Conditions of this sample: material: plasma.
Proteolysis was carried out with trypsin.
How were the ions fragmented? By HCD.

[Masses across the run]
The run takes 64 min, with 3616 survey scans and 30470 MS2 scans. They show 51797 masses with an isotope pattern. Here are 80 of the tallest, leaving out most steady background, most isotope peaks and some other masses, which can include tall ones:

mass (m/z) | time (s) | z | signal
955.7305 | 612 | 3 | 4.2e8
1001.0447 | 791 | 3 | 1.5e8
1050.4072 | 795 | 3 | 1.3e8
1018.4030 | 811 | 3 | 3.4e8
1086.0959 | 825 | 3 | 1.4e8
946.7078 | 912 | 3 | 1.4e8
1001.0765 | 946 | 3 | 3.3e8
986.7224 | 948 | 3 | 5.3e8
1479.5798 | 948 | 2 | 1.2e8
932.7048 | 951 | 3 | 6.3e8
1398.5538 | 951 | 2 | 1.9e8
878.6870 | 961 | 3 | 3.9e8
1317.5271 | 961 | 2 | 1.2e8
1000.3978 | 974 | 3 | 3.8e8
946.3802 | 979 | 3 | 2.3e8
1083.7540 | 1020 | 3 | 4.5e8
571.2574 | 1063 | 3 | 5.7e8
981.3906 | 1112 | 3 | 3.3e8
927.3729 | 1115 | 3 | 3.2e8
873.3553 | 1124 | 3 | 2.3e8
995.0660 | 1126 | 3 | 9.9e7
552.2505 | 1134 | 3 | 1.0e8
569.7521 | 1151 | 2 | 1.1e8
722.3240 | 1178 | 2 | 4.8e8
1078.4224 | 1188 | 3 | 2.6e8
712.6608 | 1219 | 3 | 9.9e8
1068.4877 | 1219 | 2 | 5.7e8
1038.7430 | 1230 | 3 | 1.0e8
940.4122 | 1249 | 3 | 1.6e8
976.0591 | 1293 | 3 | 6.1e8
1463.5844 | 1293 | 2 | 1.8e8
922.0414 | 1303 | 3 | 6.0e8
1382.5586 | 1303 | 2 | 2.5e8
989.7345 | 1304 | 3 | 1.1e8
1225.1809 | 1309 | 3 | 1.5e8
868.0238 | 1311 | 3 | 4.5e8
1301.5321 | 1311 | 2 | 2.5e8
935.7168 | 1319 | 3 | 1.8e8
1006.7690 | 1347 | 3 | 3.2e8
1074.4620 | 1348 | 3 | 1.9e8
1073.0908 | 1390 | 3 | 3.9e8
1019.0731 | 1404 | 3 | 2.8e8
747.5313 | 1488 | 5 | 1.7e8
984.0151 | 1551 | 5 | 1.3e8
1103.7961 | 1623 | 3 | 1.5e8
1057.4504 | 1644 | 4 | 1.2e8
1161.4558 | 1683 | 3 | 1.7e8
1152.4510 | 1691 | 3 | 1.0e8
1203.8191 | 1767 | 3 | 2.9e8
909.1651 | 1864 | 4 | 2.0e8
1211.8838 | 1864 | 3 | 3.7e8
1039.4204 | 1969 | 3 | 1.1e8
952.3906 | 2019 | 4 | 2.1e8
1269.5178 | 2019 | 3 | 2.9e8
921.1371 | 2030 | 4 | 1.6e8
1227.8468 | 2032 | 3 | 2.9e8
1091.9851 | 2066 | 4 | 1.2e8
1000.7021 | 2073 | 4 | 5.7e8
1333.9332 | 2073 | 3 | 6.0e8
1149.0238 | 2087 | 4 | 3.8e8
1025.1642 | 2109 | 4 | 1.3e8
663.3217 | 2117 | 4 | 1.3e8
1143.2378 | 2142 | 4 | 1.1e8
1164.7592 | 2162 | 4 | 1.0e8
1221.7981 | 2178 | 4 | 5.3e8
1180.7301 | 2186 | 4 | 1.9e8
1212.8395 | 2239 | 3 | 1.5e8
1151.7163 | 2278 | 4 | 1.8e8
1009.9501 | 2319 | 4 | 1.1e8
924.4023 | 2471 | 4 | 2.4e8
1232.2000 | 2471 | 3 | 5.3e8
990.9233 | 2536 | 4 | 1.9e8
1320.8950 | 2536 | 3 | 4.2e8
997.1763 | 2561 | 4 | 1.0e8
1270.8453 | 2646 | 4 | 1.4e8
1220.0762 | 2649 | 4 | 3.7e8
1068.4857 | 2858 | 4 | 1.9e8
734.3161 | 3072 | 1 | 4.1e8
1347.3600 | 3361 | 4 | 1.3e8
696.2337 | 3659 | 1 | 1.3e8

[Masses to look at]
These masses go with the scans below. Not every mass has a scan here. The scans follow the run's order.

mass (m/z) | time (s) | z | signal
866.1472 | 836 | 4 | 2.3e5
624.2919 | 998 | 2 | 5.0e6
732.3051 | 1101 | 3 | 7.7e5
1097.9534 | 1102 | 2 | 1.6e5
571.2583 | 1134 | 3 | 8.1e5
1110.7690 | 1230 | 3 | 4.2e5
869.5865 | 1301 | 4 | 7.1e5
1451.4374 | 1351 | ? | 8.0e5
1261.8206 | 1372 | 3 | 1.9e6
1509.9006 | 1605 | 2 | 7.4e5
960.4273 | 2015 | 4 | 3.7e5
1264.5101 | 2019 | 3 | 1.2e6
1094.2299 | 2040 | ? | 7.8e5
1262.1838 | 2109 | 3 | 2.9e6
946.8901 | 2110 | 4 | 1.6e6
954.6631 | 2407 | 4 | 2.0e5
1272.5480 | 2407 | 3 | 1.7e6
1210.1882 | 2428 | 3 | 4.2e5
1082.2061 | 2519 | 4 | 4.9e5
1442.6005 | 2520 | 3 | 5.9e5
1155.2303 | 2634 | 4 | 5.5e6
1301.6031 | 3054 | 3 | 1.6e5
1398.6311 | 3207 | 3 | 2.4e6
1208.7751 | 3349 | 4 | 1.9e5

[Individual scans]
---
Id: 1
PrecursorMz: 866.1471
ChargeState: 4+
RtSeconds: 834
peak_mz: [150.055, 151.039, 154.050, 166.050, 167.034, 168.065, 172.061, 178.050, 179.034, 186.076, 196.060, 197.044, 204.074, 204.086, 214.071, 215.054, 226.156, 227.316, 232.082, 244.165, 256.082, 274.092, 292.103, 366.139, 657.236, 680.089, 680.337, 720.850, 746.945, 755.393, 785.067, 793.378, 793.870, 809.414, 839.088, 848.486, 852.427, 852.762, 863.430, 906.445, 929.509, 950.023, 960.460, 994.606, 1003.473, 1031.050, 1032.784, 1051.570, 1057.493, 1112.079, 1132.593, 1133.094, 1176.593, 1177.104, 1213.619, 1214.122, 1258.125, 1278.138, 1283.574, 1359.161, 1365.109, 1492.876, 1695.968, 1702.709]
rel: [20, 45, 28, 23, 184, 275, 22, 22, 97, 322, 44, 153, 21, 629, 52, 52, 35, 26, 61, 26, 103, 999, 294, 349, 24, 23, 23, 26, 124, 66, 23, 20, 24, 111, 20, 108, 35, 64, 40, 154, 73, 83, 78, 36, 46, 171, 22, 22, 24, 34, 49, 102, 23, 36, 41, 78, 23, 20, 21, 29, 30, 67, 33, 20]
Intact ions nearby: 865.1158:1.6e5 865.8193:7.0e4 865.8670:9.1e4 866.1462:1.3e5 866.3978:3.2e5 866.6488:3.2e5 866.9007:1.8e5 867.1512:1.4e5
Fragment matches: nothing assigned
Suggested sequence: unassigned

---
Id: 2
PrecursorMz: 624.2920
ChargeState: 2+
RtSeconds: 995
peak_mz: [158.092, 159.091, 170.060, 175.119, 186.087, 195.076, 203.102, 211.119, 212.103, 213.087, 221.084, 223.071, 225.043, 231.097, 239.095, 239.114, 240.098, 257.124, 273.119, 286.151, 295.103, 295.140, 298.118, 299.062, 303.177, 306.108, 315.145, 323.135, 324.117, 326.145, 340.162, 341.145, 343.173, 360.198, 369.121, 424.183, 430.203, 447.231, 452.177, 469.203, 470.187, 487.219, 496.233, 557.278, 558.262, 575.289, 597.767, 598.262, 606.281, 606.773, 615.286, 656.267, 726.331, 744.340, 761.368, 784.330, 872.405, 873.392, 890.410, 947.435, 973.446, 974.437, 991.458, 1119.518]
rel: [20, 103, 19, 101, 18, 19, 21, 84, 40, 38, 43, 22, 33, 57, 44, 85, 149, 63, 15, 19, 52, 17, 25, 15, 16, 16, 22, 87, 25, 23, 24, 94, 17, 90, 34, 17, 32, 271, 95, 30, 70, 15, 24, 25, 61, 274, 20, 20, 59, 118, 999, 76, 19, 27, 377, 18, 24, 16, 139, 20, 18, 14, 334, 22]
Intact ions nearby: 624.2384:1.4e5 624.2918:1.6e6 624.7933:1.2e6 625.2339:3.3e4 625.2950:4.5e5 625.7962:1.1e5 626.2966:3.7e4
Fragment matches: 175.119 [y1]; 303.177 [y2]; 360.198 [y3]; 447.231 [y4]; 575.289 [y5]; 761.368 [y6]; 890.410 [y7]; 991.458 [y8]; 496.233 [y8(2+)]; 1119.518 [y9]; 257.124 [b2]; 487.219 [b4]; 158.092 [y1-17]; 286.151 [y2-17]; 343.173 [y3-17]; 430.203 [y4-17]; 557.278 [y5-18]; 558.262 [y5-17]; 744.340 [y6-17]; 872.405 [y7-18]; 873.392 [y7-17]; 973.446 [y8-18]; 974.437 [y8-17]; 239.114 [b2-18]; 240.098 [b2-17]; 340.162 [b3-18]; 341.145 [b3-17]; 469.203 [b4-18]; 470.187 [b4-17]; 656.267 [b5-17]; 784.330 [b6-17]; 615.286 [prec-18(2+)]; 186.087 [int(GQ)]; 203.102 [int(TE-28)]; 213.087 [int(TE-18)]; 231.097 [int(TE)]; 273.119 [int(QSG)]; 315.145 [int(WQ)]; 159.091 [imm(W)]
Suggested sequence: QQTEWQSGQR
ID confidence: very high

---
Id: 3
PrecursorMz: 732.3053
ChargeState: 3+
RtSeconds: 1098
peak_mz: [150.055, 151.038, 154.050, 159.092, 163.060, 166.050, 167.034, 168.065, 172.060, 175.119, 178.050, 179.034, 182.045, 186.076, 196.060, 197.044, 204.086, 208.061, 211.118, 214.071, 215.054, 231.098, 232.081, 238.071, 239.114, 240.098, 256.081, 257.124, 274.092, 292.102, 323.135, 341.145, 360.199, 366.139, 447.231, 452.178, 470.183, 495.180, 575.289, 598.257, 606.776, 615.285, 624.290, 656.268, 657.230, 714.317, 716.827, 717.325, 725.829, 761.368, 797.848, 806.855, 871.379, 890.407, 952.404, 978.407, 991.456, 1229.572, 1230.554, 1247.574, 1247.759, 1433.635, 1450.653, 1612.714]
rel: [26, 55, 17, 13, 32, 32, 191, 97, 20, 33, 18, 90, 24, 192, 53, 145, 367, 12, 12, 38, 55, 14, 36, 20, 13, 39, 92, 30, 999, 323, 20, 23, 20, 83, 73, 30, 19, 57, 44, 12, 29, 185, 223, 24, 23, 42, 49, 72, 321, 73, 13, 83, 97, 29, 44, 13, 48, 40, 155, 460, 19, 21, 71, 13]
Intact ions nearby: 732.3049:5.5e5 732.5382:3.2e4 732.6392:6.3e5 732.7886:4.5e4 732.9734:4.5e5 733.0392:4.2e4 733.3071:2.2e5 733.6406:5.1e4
Fragment matches: 175.119 [y1]; 360.199 [y3]; 447.231 [y4]; 575.289 [y5]; 761.368 [y6]; 890.407 [y7]; 991.456 [y8]; 257.124 [b2]; 239.114 [b2-18]; 240.098 [b2-17]; 341.145 [b3-17]; 470.183 [b4-17]; 656.268 [b5-17]; 168.065 [HexNAc-2H2O]; 186.076 [HexNAc-H2O]; 204.086 [HexNAc]; 274.092 [NeuAc-H2O]; 292.102 [NeuAc]; 366.139 [HexHexNAc]; 624.290 [Y0(2+)]; 657.230 [HexHexNAcNeuAc]; 725.829 [Y1(2+)]; 1247.574 [Y0]; 1450.653 [Y1]; 231.098 [int(TE)]; 159.092 [imm(W)]
Suggested sequence: QQTEWQSGQR plus O-linked sugar of composition HexNAc1Hex1NeuAc2 (+947.323 Da), site not determined
ID confidence: high

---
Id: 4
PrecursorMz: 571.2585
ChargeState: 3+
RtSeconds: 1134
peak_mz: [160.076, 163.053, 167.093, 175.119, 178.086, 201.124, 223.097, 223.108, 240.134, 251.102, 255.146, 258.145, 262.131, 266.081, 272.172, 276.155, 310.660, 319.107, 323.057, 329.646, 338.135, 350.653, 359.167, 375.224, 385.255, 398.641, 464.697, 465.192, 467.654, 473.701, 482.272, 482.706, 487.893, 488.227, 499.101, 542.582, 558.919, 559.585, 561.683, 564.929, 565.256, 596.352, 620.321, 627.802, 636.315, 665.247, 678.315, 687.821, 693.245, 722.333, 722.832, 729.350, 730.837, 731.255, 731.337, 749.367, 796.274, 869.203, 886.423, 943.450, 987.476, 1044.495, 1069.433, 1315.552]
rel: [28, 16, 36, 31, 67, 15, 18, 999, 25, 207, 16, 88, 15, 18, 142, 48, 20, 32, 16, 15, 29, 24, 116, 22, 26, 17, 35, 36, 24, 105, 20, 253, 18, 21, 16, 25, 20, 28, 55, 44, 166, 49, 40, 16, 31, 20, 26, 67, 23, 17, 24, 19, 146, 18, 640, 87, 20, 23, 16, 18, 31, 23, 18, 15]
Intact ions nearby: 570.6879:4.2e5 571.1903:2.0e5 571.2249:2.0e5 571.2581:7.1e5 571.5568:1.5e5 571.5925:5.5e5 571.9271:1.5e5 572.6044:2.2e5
Fragment matches: 276.155 [y2]; 375.224 [y3]; 620.321 [y6]; 749.367 [y7]; 886.423 [y8]; 987.476 [y9]; 687.821 [y12(2+)]; 731.337 [y13(2+)]; 487.893 [y13(3+)]; 251.102 [b2]; 338.135 [b3]; 258.145 [y2-18]; 722.333 [y13-18(2+)]; 223.108 [a2]; 565.256 [prec-18(3+)]; 201.124 [int(VT)]; 488.227 [y13(3+) isotope]; 722.832 [y13-18(2+) isotope]
Suggested sequence: SYSC[Carbamidomethyl]QVTHEGSTVEK
ID confidence: very high

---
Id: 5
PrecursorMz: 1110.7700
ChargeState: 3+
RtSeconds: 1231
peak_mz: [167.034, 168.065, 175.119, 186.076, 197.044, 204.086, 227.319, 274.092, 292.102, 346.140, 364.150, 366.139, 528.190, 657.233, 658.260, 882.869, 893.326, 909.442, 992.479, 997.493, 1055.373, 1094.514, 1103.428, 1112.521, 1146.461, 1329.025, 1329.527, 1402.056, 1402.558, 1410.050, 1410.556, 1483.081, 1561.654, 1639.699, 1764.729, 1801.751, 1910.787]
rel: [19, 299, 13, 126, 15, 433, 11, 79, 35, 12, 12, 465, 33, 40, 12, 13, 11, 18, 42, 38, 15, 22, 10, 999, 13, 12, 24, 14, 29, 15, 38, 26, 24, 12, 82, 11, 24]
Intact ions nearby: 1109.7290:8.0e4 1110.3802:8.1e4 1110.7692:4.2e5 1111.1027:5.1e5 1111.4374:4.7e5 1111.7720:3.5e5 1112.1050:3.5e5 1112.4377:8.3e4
Fragment matches: nothing assigned
Suggested sequence: unidentified

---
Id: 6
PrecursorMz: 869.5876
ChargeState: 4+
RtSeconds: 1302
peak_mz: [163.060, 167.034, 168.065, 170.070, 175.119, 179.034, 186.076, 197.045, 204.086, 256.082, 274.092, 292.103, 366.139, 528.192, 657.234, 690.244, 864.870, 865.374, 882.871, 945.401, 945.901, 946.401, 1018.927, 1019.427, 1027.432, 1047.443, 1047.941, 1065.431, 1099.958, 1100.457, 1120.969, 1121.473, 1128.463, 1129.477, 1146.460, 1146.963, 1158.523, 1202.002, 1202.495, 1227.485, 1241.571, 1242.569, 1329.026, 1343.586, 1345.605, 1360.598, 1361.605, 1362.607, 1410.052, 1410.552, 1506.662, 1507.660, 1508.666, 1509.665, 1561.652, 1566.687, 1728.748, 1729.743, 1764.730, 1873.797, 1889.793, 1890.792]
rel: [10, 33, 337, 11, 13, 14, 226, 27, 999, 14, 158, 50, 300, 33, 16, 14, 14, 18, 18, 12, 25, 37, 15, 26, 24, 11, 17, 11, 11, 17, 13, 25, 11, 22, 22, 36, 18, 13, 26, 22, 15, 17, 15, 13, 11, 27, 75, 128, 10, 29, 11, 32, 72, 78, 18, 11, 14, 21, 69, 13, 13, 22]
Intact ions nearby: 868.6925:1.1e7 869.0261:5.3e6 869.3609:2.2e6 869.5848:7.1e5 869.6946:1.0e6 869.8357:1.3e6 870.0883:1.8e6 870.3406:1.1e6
Fragment matches: nothing assigned
Suggested sequence: unknown

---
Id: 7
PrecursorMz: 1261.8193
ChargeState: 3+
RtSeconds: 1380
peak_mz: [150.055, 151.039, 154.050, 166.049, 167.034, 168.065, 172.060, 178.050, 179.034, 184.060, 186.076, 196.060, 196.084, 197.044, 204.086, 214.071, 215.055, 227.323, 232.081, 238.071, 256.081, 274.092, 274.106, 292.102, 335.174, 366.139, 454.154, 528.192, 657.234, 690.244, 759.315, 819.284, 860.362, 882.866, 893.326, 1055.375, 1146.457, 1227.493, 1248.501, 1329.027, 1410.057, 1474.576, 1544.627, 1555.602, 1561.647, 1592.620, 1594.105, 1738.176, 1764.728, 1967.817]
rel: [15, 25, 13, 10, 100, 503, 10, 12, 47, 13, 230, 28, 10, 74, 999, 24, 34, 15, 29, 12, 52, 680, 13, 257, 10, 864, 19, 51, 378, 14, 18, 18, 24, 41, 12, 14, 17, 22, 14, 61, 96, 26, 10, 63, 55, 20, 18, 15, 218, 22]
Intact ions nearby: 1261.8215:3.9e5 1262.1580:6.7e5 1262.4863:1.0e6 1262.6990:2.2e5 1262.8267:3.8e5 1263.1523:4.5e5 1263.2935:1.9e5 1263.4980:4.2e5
Fragment matches: 335.174 [y3]; 759.315 [y6]; 860.362 [y7]; 1227.493 [b10]; 168.065 [HexNAc-2H2O]; 186.076 [HexNAc-H2O]; 204.086 [HexNAc]; 274.092 [NeuAc-H2O]; 292.102 [NeuAc]; 366.139 [HexHexNAc]; 528.192 [Hex2HexNAc]; 657.234 [HexHexNAcNeuAc]; 882.866 [Y1(2+)]; 1146.457 [Y4(2+)]; 1561.647 [Y0]; 1764.728 [Y1]; 1967.817 [Y2]
Suggested sequence: ISEENETTC[Carbamidomethyl]YMGK, glycosylated (about 2222 Da of glycan, composition uncertain)
ID confidence: high

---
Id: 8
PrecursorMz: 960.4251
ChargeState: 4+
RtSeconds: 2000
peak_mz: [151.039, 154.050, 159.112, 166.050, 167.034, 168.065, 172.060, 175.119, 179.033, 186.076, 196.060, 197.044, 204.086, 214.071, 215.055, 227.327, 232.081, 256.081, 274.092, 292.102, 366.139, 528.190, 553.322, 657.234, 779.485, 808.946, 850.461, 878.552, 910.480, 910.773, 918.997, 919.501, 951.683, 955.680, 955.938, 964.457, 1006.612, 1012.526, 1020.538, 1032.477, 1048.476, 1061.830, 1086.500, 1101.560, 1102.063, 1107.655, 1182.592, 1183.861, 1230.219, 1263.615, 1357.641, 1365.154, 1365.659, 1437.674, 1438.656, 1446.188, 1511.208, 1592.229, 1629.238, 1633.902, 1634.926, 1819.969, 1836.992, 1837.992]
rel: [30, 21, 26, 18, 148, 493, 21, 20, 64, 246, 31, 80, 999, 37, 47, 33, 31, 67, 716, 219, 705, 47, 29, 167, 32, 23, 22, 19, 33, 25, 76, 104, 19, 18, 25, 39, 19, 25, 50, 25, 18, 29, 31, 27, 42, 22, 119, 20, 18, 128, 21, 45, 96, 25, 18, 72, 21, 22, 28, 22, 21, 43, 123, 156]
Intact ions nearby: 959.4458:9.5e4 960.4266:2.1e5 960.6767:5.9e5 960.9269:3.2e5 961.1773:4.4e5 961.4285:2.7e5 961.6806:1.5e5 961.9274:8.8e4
Fragment matches: 175.119 [y1]; 553.322 [y4]; 779.485 [y6]; 878.552 [y7]; 1006.612 [y8]; 1107.655 [y9]; 168.065 [HexNAc-2H2O]; 186.076 [HexNAc-H2O]; 204.086 [HexNAc]; 274.092 [NeuAc-H2O]; 292.102 [NeuAc]; 366.139 [HexHexNAc]; 528.190 [Hex2HexNAc]; 657.234 [HexHexNAcNeuAc]; 918.997 [Y1(2+)]; 1020.538 [Y2(2+)]; 1101.560 [Y3(2+)]; 1182.592 [Y4(2+)]; 1263.615 [Y5(2+)]; 1633.902 [Y0]; 1836.992 [Y1]; 919.501 [Y1(2+) isotope]; 1102.063 [Y3(2+) isotope]; 1837.992 [Y1 isotope]
Suggested sequence: QGGVN[Glycan:HexNAc4Hex5NeuAc2]ATQVLIQHLR
ID confidence: high

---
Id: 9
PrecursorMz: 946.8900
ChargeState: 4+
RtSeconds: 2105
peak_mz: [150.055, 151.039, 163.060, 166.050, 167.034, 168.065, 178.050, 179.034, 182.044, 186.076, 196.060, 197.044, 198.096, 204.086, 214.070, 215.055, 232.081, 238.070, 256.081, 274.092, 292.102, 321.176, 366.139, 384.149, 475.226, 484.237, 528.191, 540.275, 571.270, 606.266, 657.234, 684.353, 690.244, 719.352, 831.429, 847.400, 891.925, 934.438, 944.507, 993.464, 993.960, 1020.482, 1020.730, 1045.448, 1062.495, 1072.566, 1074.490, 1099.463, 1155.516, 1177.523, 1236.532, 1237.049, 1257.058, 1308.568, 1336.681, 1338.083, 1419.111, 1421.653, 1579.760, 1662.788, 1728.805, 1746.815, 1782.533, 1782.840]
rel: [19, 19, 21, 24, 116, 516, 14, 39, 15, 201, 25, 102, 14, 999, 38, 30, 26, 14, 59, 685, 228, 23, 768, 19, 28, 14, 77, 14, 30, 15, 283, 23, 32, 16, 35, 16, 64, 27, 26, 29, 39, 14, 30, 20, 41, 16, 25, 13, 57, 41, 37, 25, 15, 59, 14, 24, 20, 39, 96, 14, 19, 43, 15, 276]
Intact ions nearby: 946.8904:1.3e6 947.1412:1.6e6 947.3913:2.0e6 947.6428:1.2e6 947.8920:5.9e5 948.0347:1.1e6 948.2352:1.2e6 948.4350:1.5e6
Fragment matches: 321.176 [y3]; 484.237 [y4]; 571.270 [y5]; 684.353 [y6]; 831.429 [y7]; 944.507 [y8]; 1072.566 [y9]; 1336.681 [y11]; 168.065 [HexNAc-2H2O]; 186.076 [HexNAc-H2O]; 204.086 [HexNAc]; 274.092 [NeuAc-H2O]; 292.102 [NeuAc]; 366.139 [HexHexNAc]; 528.191 [Hex2HexNAc]; 657.234 [HexHexNAcNeuAc]; 891.925 [Y1(2+)]; 993.464 [Y2(2+)]; 1074.490 [Y3(2+)]; 1155.516 [Y4(2+)]; 1236.532 [Y5(2+)]; 1579.760 [Y0]; 1782.840 [Y1]; 993.960 [Y2(2+) isotope]
Suggested sequence: N[Glycan:HexNAc4Hex5NeuAc2]ETYQLFLSYSSK
ID confidence: high

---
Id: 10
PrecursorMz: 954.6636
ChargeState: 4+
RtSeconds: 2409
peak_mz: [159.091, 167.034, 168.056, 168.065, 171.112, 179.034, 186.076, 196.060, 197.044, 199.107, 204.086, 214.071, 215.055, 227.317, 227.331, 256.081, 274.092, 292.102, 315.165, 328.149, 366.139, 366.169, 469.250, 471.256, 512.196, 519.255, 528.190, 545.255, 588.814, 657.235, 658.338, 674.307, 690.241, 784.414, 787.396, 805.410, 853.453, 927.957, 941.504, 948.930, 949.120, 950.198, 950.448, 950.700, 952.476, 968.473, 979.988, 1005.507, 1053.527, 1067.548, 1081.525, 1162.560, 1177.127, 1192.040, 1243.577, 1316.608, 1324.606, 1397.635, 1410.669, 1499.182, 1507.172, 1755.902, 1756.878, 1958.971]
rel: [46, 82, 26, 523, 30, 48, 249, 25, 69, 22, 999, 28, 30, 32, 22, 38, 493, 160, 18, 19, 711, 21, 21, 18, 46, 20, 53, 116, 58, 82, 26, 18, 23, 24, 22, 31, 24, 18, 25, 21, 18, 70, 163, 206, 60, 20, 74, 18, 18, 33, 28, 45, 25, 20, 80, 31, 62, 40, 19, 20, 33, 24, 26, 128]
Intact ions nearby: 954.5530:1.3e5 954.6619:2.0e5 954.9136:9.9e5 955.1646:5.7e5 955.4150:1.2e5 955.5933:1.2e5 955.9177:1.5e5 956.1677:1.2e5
Fragment matches: 545.255 [y5]; 658.338 [y6]; 805.410 [y7]; 952.476 [y8]; 519.255 [b5]; 315.165 [y3-18]; 674.307 [b7-17]; 787.396 [b8-17]; 1081.525 [b10-17]; 168.065 [HexNAc-2H2O]; 186.076 [HexNAc-H2O]; 204.086 [HexNAc]; 274.092 [NeuAc-H2O]; 292.102 [NeuAc]; 366.139 [HexHexNAc]; 512.196 [HexHexNAcFuc]; 528.190 [Hex2HexNAc]; 657.235 [HexHexNAcNeuAc]; 979.988 [Y1(2+)]; 1162.560 [Y3(2+)]; 1243.577 [Y4(2+)]; 1324.606 [Y5(2+)]; 1755.902 [Y0]; 1958.971 [Y1]; 171.112 [int(LG)]
Suggested sequence: YLGN[Glycan:HexNAc4Hex5Fuc1NeuAc1]ATAIFFLPDEGK
ID confidence: high

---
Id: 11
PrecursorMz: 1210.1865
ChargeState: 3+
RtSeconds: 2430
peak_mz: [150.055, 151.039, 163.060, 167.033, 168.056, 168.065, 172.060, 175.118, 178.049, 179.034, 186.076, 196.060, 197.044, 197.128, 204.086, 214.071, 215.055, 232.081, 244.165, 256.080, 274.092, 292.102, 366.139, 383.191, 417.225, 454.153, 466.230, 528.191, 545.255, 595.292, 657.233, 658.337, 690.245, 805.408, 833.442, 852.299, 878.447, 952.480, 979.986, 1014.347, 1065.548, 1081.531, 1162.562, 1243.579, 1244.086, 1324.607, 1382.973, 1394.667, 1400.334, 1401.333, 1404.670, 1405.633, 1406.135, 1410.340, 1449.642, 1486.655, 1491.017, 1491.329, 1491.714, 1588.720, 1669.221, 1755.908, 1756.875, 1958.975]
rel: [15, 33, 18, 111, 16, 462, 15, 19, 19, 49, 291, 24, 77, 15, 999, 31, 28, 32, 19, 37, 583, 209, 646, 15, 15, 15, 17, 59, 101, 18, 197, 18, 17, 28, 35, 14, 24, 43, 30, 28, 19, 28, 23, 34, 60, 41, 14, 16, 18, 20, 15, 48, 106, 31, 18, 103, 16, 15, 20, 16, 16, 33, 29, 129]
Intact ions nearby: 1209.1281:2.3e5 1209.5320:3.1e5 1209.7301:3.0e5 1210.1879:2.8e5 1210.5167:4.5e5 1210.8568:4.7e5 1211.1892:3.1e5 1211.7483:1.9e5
Fragment matches: 545.255 [y5]; 658.337 [y6]; 805.408 [y7]; 952.480 [y8]; 1065.548 [y9]; 1081.531 [b10-17]; 168.065 [HexNAc-2H2O]; 186.076 [HexNAc-H2O]; 204.086 [HexNAc]; 274.092 [NeuAc-H2O]; 292.102 [NeuAc]; 366.139 [HexHexNAc]; 528.191 [Hex2HexNAc]; 657.233 [HexHexNAcNeuAc]; 878.447 [Y0(2+)]; 979.986 [Y1(2+)]; 1162.562 [Y3(2+)]; 1243.579 [Y4(2+)]; 1324.607 [Y5(2+)]; 1755.908 [Y0]; 1958.975 [Y1]; 1244.086 [Y4(2+) isotope]
Suggested sequence: YLGN[Glycan:HexNAc3Hex6NeuAc1]ATAIFFLPDEGK
ID confidence: high

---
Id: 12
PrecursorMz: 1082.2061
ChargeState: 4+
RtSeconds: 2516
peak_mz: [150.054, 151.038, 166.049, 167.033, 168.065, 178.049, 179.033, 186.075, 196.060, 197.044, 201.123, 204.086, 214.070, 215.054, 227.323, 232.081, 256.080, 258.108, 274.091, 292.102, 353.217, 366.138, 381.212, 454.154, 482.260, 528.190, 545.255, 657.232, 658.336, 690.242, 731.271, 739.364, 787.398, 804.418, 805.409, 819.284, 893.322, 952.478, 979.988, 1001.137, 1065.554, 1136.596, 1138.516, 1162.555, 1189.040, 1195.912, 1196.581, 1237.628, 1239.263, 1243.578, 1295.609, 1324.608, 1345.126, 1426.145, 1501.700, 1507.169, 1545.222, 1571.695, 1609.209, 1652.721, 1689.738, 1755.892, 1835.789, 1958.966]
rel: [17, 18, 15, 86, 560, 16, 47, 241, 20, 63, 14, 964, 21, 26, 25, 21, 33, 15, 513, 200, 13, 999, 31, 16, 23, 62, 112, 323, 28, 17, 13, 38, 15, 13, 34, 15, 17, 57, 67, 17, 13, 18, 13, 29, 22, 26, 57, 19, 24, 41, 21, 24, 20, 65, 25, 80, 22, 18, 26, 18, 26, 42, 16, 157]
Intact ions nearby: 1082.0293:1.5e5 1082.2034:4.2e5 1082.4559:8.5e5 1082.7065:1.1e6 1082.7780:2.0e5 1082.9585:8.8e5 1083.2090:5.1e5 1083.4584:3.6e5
Fragment matches: 545.255 [y5]; 658.336 [y6]; 805.409 [y7]; 952.478 [y8]; 1065.554 [y9]; 1136.596 [y10]; 1237.628 [y11]; 804.418 [b8]; 787.398 [b8-17]; 168.065 [HexNAc-2H2O]; 186.075 [HexNAc-H2O]; 204.086 [HexNAc]; 274.091 [NeuAc-H2O]; 292.102 [NeuAc]; 366.138 [HexHexNAc]; 528.190 [Hex2HexNAc]; 657.232 [HexHexNAcNeuAc]; 979.988 [Y1(2+)]; 1162.555 [Y3(2+)]; 1243.578 [Y4(2+)]; 1324.608 [Y5(2+)]; 1755.892 [Y0]; 1958.966 [Y1]
Suggested sequence: YLGN[Glycan:HexNAc5Hex6NeuAc2]ATAIFFLPDEGK
ID confidence: high

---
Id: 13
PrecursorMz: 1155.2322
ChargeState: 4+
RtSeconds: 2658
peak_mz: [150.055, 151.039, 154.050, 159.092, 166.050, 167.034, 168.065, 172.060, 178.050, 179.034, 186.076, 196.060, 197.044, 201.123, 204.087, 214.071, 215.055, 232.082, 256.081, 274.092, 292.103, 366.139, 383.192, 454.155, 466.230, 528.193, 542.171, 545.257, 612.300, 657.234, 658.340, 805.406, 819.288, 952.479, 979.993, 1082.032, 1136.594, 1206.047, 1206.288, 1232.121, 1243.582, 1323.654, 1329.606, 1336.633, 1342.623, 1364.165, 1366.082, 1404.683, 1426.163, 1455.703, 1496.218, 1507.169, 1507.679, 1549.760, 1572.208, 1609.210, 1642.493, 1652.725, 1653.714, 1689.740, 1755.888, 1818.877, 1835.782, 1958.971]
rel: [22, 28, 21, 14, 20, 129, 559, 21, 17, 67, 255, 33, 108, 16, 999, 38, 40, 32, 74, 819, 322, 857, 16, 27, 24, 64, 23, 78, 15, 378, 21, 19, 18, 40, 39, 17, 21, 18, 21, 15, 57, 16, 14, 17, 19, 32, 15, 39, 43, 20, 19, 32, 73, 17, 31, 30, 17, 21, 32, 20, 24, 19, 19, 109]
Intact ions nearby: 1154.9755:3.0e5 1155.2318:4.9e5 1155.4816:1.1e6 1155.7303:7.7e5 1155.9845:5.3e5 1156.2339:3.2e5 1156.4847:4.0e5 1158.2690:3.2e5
Fragment matches: 545.257 [y5]; 658.340 [y6]; 805.406 [y7]; 952.479 [y8]; 1136.594 [y10]; 168.065 [HexNAc-2H2O]; 186.076 [HexNAc-H2O]; 204.087 [HexNAc]; 274.092 [NeuAc-H2O]; 292.103 [NeuAc]; 366.139 [HexHexNAc]; 528.193 [Hex2HexNAc]; 657.234 [HexHexNAcNeuAc]; 979.993 [Y1(2+)]; 1243.582 [Y4(2+)]; 1755.888 [Y0]; 1958.971 [Y1]
Suggested sequence: YLGN[Glycan:HexNAc5Hex6NeuAc3]ATAIFFLPDEGK with an M+1 precursor
ID confidence: high

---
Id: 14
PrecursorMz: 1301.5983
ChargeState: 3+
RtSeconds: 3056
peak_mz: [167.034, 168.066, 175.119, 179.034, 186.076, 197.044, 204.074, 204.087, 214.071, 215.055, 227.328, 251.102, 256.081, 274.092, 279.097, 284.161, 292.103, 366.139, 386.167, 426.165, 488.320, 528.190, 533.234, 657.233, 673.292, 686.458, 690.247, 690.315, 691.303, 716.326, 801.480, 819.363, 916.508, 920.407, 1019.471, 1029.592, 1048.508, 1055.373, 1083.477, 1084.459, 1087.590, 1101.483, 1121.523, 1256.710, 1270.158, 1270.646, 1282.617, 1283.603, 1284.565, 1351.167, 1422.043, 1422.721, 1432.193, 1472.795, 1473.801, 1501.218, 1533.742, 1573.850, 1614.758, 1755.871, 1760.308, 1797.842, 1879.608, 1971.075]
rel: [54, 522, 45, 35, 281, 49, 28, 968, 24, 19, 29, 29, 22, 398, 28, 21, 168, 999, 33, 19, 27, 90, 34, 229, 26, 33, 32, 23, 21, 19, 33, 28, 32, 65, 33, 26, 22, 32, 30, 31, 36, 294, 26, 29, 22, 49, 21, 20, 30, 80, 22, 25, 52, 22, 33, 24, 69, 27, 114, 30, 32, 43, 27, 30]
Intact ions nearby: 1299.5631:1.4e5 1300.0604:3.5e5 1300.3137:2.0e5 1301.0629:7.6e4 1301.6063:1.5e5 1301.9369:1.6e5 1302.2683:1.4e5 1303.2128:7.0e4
Fragment matches: 175.119 [y1]; 488.320 [y4]; 686.458 [y6]; 801.480 [y7]; 916.508 [y8]; 1029.592 [y9]; 1256.710 [y11]; 1472.795 [y13]; 1573.850 [y14]; 168.066 [HexNAc-2H2O]; 186.076 [HexNAc-H2O]; 204.087 [HexNAc]; 366.139 [HexHexNAc]; 528.190 [Hex2HexNAc]; 1087.590 [Y1(2+)]; 1270.158 [Y3(2+)]; 1351.167 [Y4(2+)]; 1432.193 [Y5(2+)]; 1971.075 [Y0]; 1473.801 [y13 isotope]
Suggested sequence: AVNITSENLIDDVVSLIR with an N-glycan of about 1931 Da, composition not settled, taking the precursor as the M+1 isotope peak
ID confidence: high

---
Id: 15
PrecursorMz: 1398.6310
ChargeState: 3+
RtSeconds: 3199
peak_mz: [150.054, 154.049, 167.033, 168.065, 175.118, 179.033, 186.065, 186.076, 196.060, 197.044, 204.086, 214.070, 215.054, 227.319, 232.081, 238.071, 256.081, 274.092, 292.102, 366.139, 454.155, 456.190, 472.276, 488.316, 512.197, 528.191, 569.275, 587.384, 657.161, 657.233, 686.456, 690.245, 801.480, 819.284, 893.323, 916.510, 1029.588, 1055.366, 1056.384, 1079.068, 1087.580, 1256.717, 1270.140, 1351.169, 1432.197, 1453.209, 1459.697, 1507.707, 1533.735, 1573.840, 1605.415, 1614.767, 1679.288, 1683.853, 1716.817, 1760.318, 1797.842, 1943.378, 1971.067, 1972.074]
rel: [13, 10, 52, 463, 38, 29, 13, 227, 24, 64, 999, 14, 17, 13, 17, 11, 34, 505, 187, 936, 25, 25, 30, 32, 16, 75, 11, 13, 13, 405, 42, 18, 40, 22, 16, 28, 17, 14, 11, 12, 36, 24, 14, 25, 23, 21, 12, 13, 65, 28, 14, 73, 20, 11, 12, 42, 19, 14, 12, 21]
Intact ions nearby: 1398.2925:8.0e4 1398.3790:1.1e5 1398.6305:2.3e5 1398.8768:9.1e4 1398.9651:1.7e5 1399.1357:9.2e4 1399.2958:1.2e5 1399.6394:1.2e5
Fragment matches: 175.118 [y1]; 488.316 [y4]; 587.384 [y5]; 686.456 [y6]; 801.480 [y7]; 916.510 [y8]; 1029.588 [y9]; 1256.717 [y11]; 1573.840 [y14]; 1683.853 [b16]; 168.065 [HexNAc-2H2O]; 186.076 [HexNAc-H2O]; 204.086 [HexNAc]; 274.092 [NeuAc-H2O]; 292.102 [NeuAc]; 366.139 [HexHexNAc]; 512.197 [HexHexNAcFuc]; 528.191 [Hex2HexNAc]; 657.233 [HexHexNAcNeuAc]; 1087.580 [Y1(2+)]; 1270.140 [Y3(2+)]; 1351.169 [Y4(2+)]; 1432.197 [Y5(2+)]; 1971.067 [Y0]; 1972.074 [Y0 isotope]
Suggested sequence: AVN[Glycan:HexNAc4Hex6Fuc1NeuAc1]ITSENLIDDVVSLIR with an M+1 precursor
ID confidence: high

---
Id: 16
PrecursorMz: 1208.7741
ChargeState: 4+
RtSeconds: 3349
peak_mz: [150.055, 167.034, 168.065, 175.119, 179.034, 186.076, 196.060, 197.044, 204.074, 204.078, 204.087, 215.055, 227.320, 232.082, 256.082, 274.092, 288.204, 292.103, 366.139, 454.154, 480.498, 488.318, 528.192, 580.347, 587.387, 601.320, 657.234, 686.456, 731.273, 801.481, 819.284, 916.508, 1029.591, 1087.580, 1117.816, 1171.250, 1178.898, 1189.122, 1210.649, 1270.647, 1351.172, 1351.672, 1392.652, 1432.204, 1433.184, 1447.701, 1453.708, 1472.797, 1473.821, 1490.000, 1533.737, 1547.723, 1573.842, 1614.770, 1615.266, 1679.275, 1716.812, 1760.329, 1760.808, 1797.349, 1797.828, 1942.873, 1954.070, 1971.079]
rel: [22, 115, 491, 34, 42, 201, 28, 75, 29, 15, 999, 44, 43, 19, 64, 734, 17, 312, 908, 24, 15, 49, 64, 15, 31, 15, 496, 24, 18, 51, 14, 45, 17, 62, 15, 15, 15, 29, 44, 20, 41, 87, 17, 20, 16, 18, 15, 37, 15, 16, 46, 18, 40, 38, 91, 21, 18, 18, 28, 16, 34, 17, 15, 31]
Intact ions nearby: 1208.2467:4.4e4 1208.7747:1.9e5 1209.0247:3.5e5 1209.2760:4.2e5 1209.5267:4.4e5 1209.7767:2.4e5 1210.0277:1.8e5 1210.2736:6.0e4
Fragment matches: 175.119 [y1]; 288.204 [y2]; 488.318 [y4]; 587.387 [y5]; 686.456 [y6]; 801.481 [y7]; 916.508 [y8]; 1029.591 [y9]; 1472.797 [y13]; 1573.842 [y14]; 168.065 [HexNAc-2H2O]; 186.076 [HexNAc-H2O]; 204.087 [HexNAc]; 274.092 [NeuAc-H2O]; 292.103 [NeuAc]; 366.139 [HexHexNAc]; 528.192 [Hex2HexNAc]; 657.234 [HexHexNAcNeuAc]; 1087.580 [Y1(2+)]; 1189.122 [Y2(2+)]; 1351.172 [Y4(2+)]; 1432.204 [Y5(2+)]; 1971.079 [Y0]; 1351.672 [Y4(2+) isotope]
Suggested sequence: AVN[Glycan:HexNAc5Hex6NeuAc3]ITSENLIDDVVSLIR
ID confidence: high

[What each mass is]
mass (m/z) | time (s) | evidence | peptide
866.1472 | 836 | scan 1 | not assigned
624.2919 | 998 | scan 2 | QQTEWQSGQR
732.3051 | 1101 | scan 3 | QQTEWQSGQR and O-linked sugar of composition HexNAc1Hex1NeuAc2 (+947.323 Da), position not fixed by the fragments
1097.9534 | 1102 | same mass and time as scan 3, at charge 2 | QQTEWQSGQR, carrying O-linked sugar of composition HexNAc1Hex1NeuAc2 (+947.323 Da) at an undetermined site
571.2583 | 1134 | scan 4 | SYSC[Carbamidomethyl]QVTHEGSTVEK
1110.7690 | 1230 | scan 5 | not assigned
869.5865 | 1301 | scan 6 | not assigned
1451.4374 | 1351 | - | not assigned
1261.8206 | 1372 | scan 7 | ISEENETTC[Carbamidomethyl]YMGK carrying about 2222 Da of N-glycan of unsettled composition
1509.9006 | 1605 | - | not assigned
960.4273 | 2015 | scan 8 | QGGVN[Glycan:HexNAc4Hex5NeuAc2]ATQVLIQHLR
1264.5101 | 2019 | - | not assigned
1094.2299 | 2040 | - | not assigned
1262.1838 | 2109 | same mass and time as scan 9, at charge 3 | N[Glycan:HexNAc4Hex5NeuAc2]ETYQLFLSYSSK
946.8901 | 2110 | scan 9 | N[Glycan:HexNAc4Hex5NeuAc2]ETYQLFLSYSSK
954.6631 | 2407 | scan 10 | YLGN[Glycan:HexNAc4Hex5Fuc1NeuAc1]ATAIFFLPDEGK
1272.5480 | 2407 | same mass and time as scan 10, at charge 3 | YLGN[Glycan:HexNAc4Hex5Fuc1NeuAc1]ATAIFFLPDEGK
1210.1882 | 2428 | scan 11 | YLGN[Glycan:HexNAc3Hex6NeuAc1]ATAIFFLPDEGK
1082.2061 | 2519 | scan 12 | YLGN[Glycan:HexNAc5Hex6NeuAc2]ATAIFFLPDEGK
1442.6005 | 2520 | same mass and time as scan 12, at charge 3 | YLGN[Glycan:HexNAc5Hex6NeuAc2]ATAIFFLPDEGK
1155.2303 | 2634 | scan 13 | YLGN[Glycan:HexNAc5Hex6NeuAc3]ATAIFFLPDEGK with an M+1 precursor
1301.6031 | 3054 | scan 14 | AVNITSENLIDDVVSLIR with an N-glycan of about 1931 Da, composition not settled, taking the precursor as the M+1 isotope peak
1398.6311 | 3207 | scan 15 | AVN[Glycan:HexNAc4Hex6Fuc1NeuAc1]ITSENLIDDVVSLIR with an M+1 precursor
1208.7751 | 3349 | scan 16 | AVN[Glycan:HexNAc5Hex6NeuAc3]ITSENLIDDVVSLIR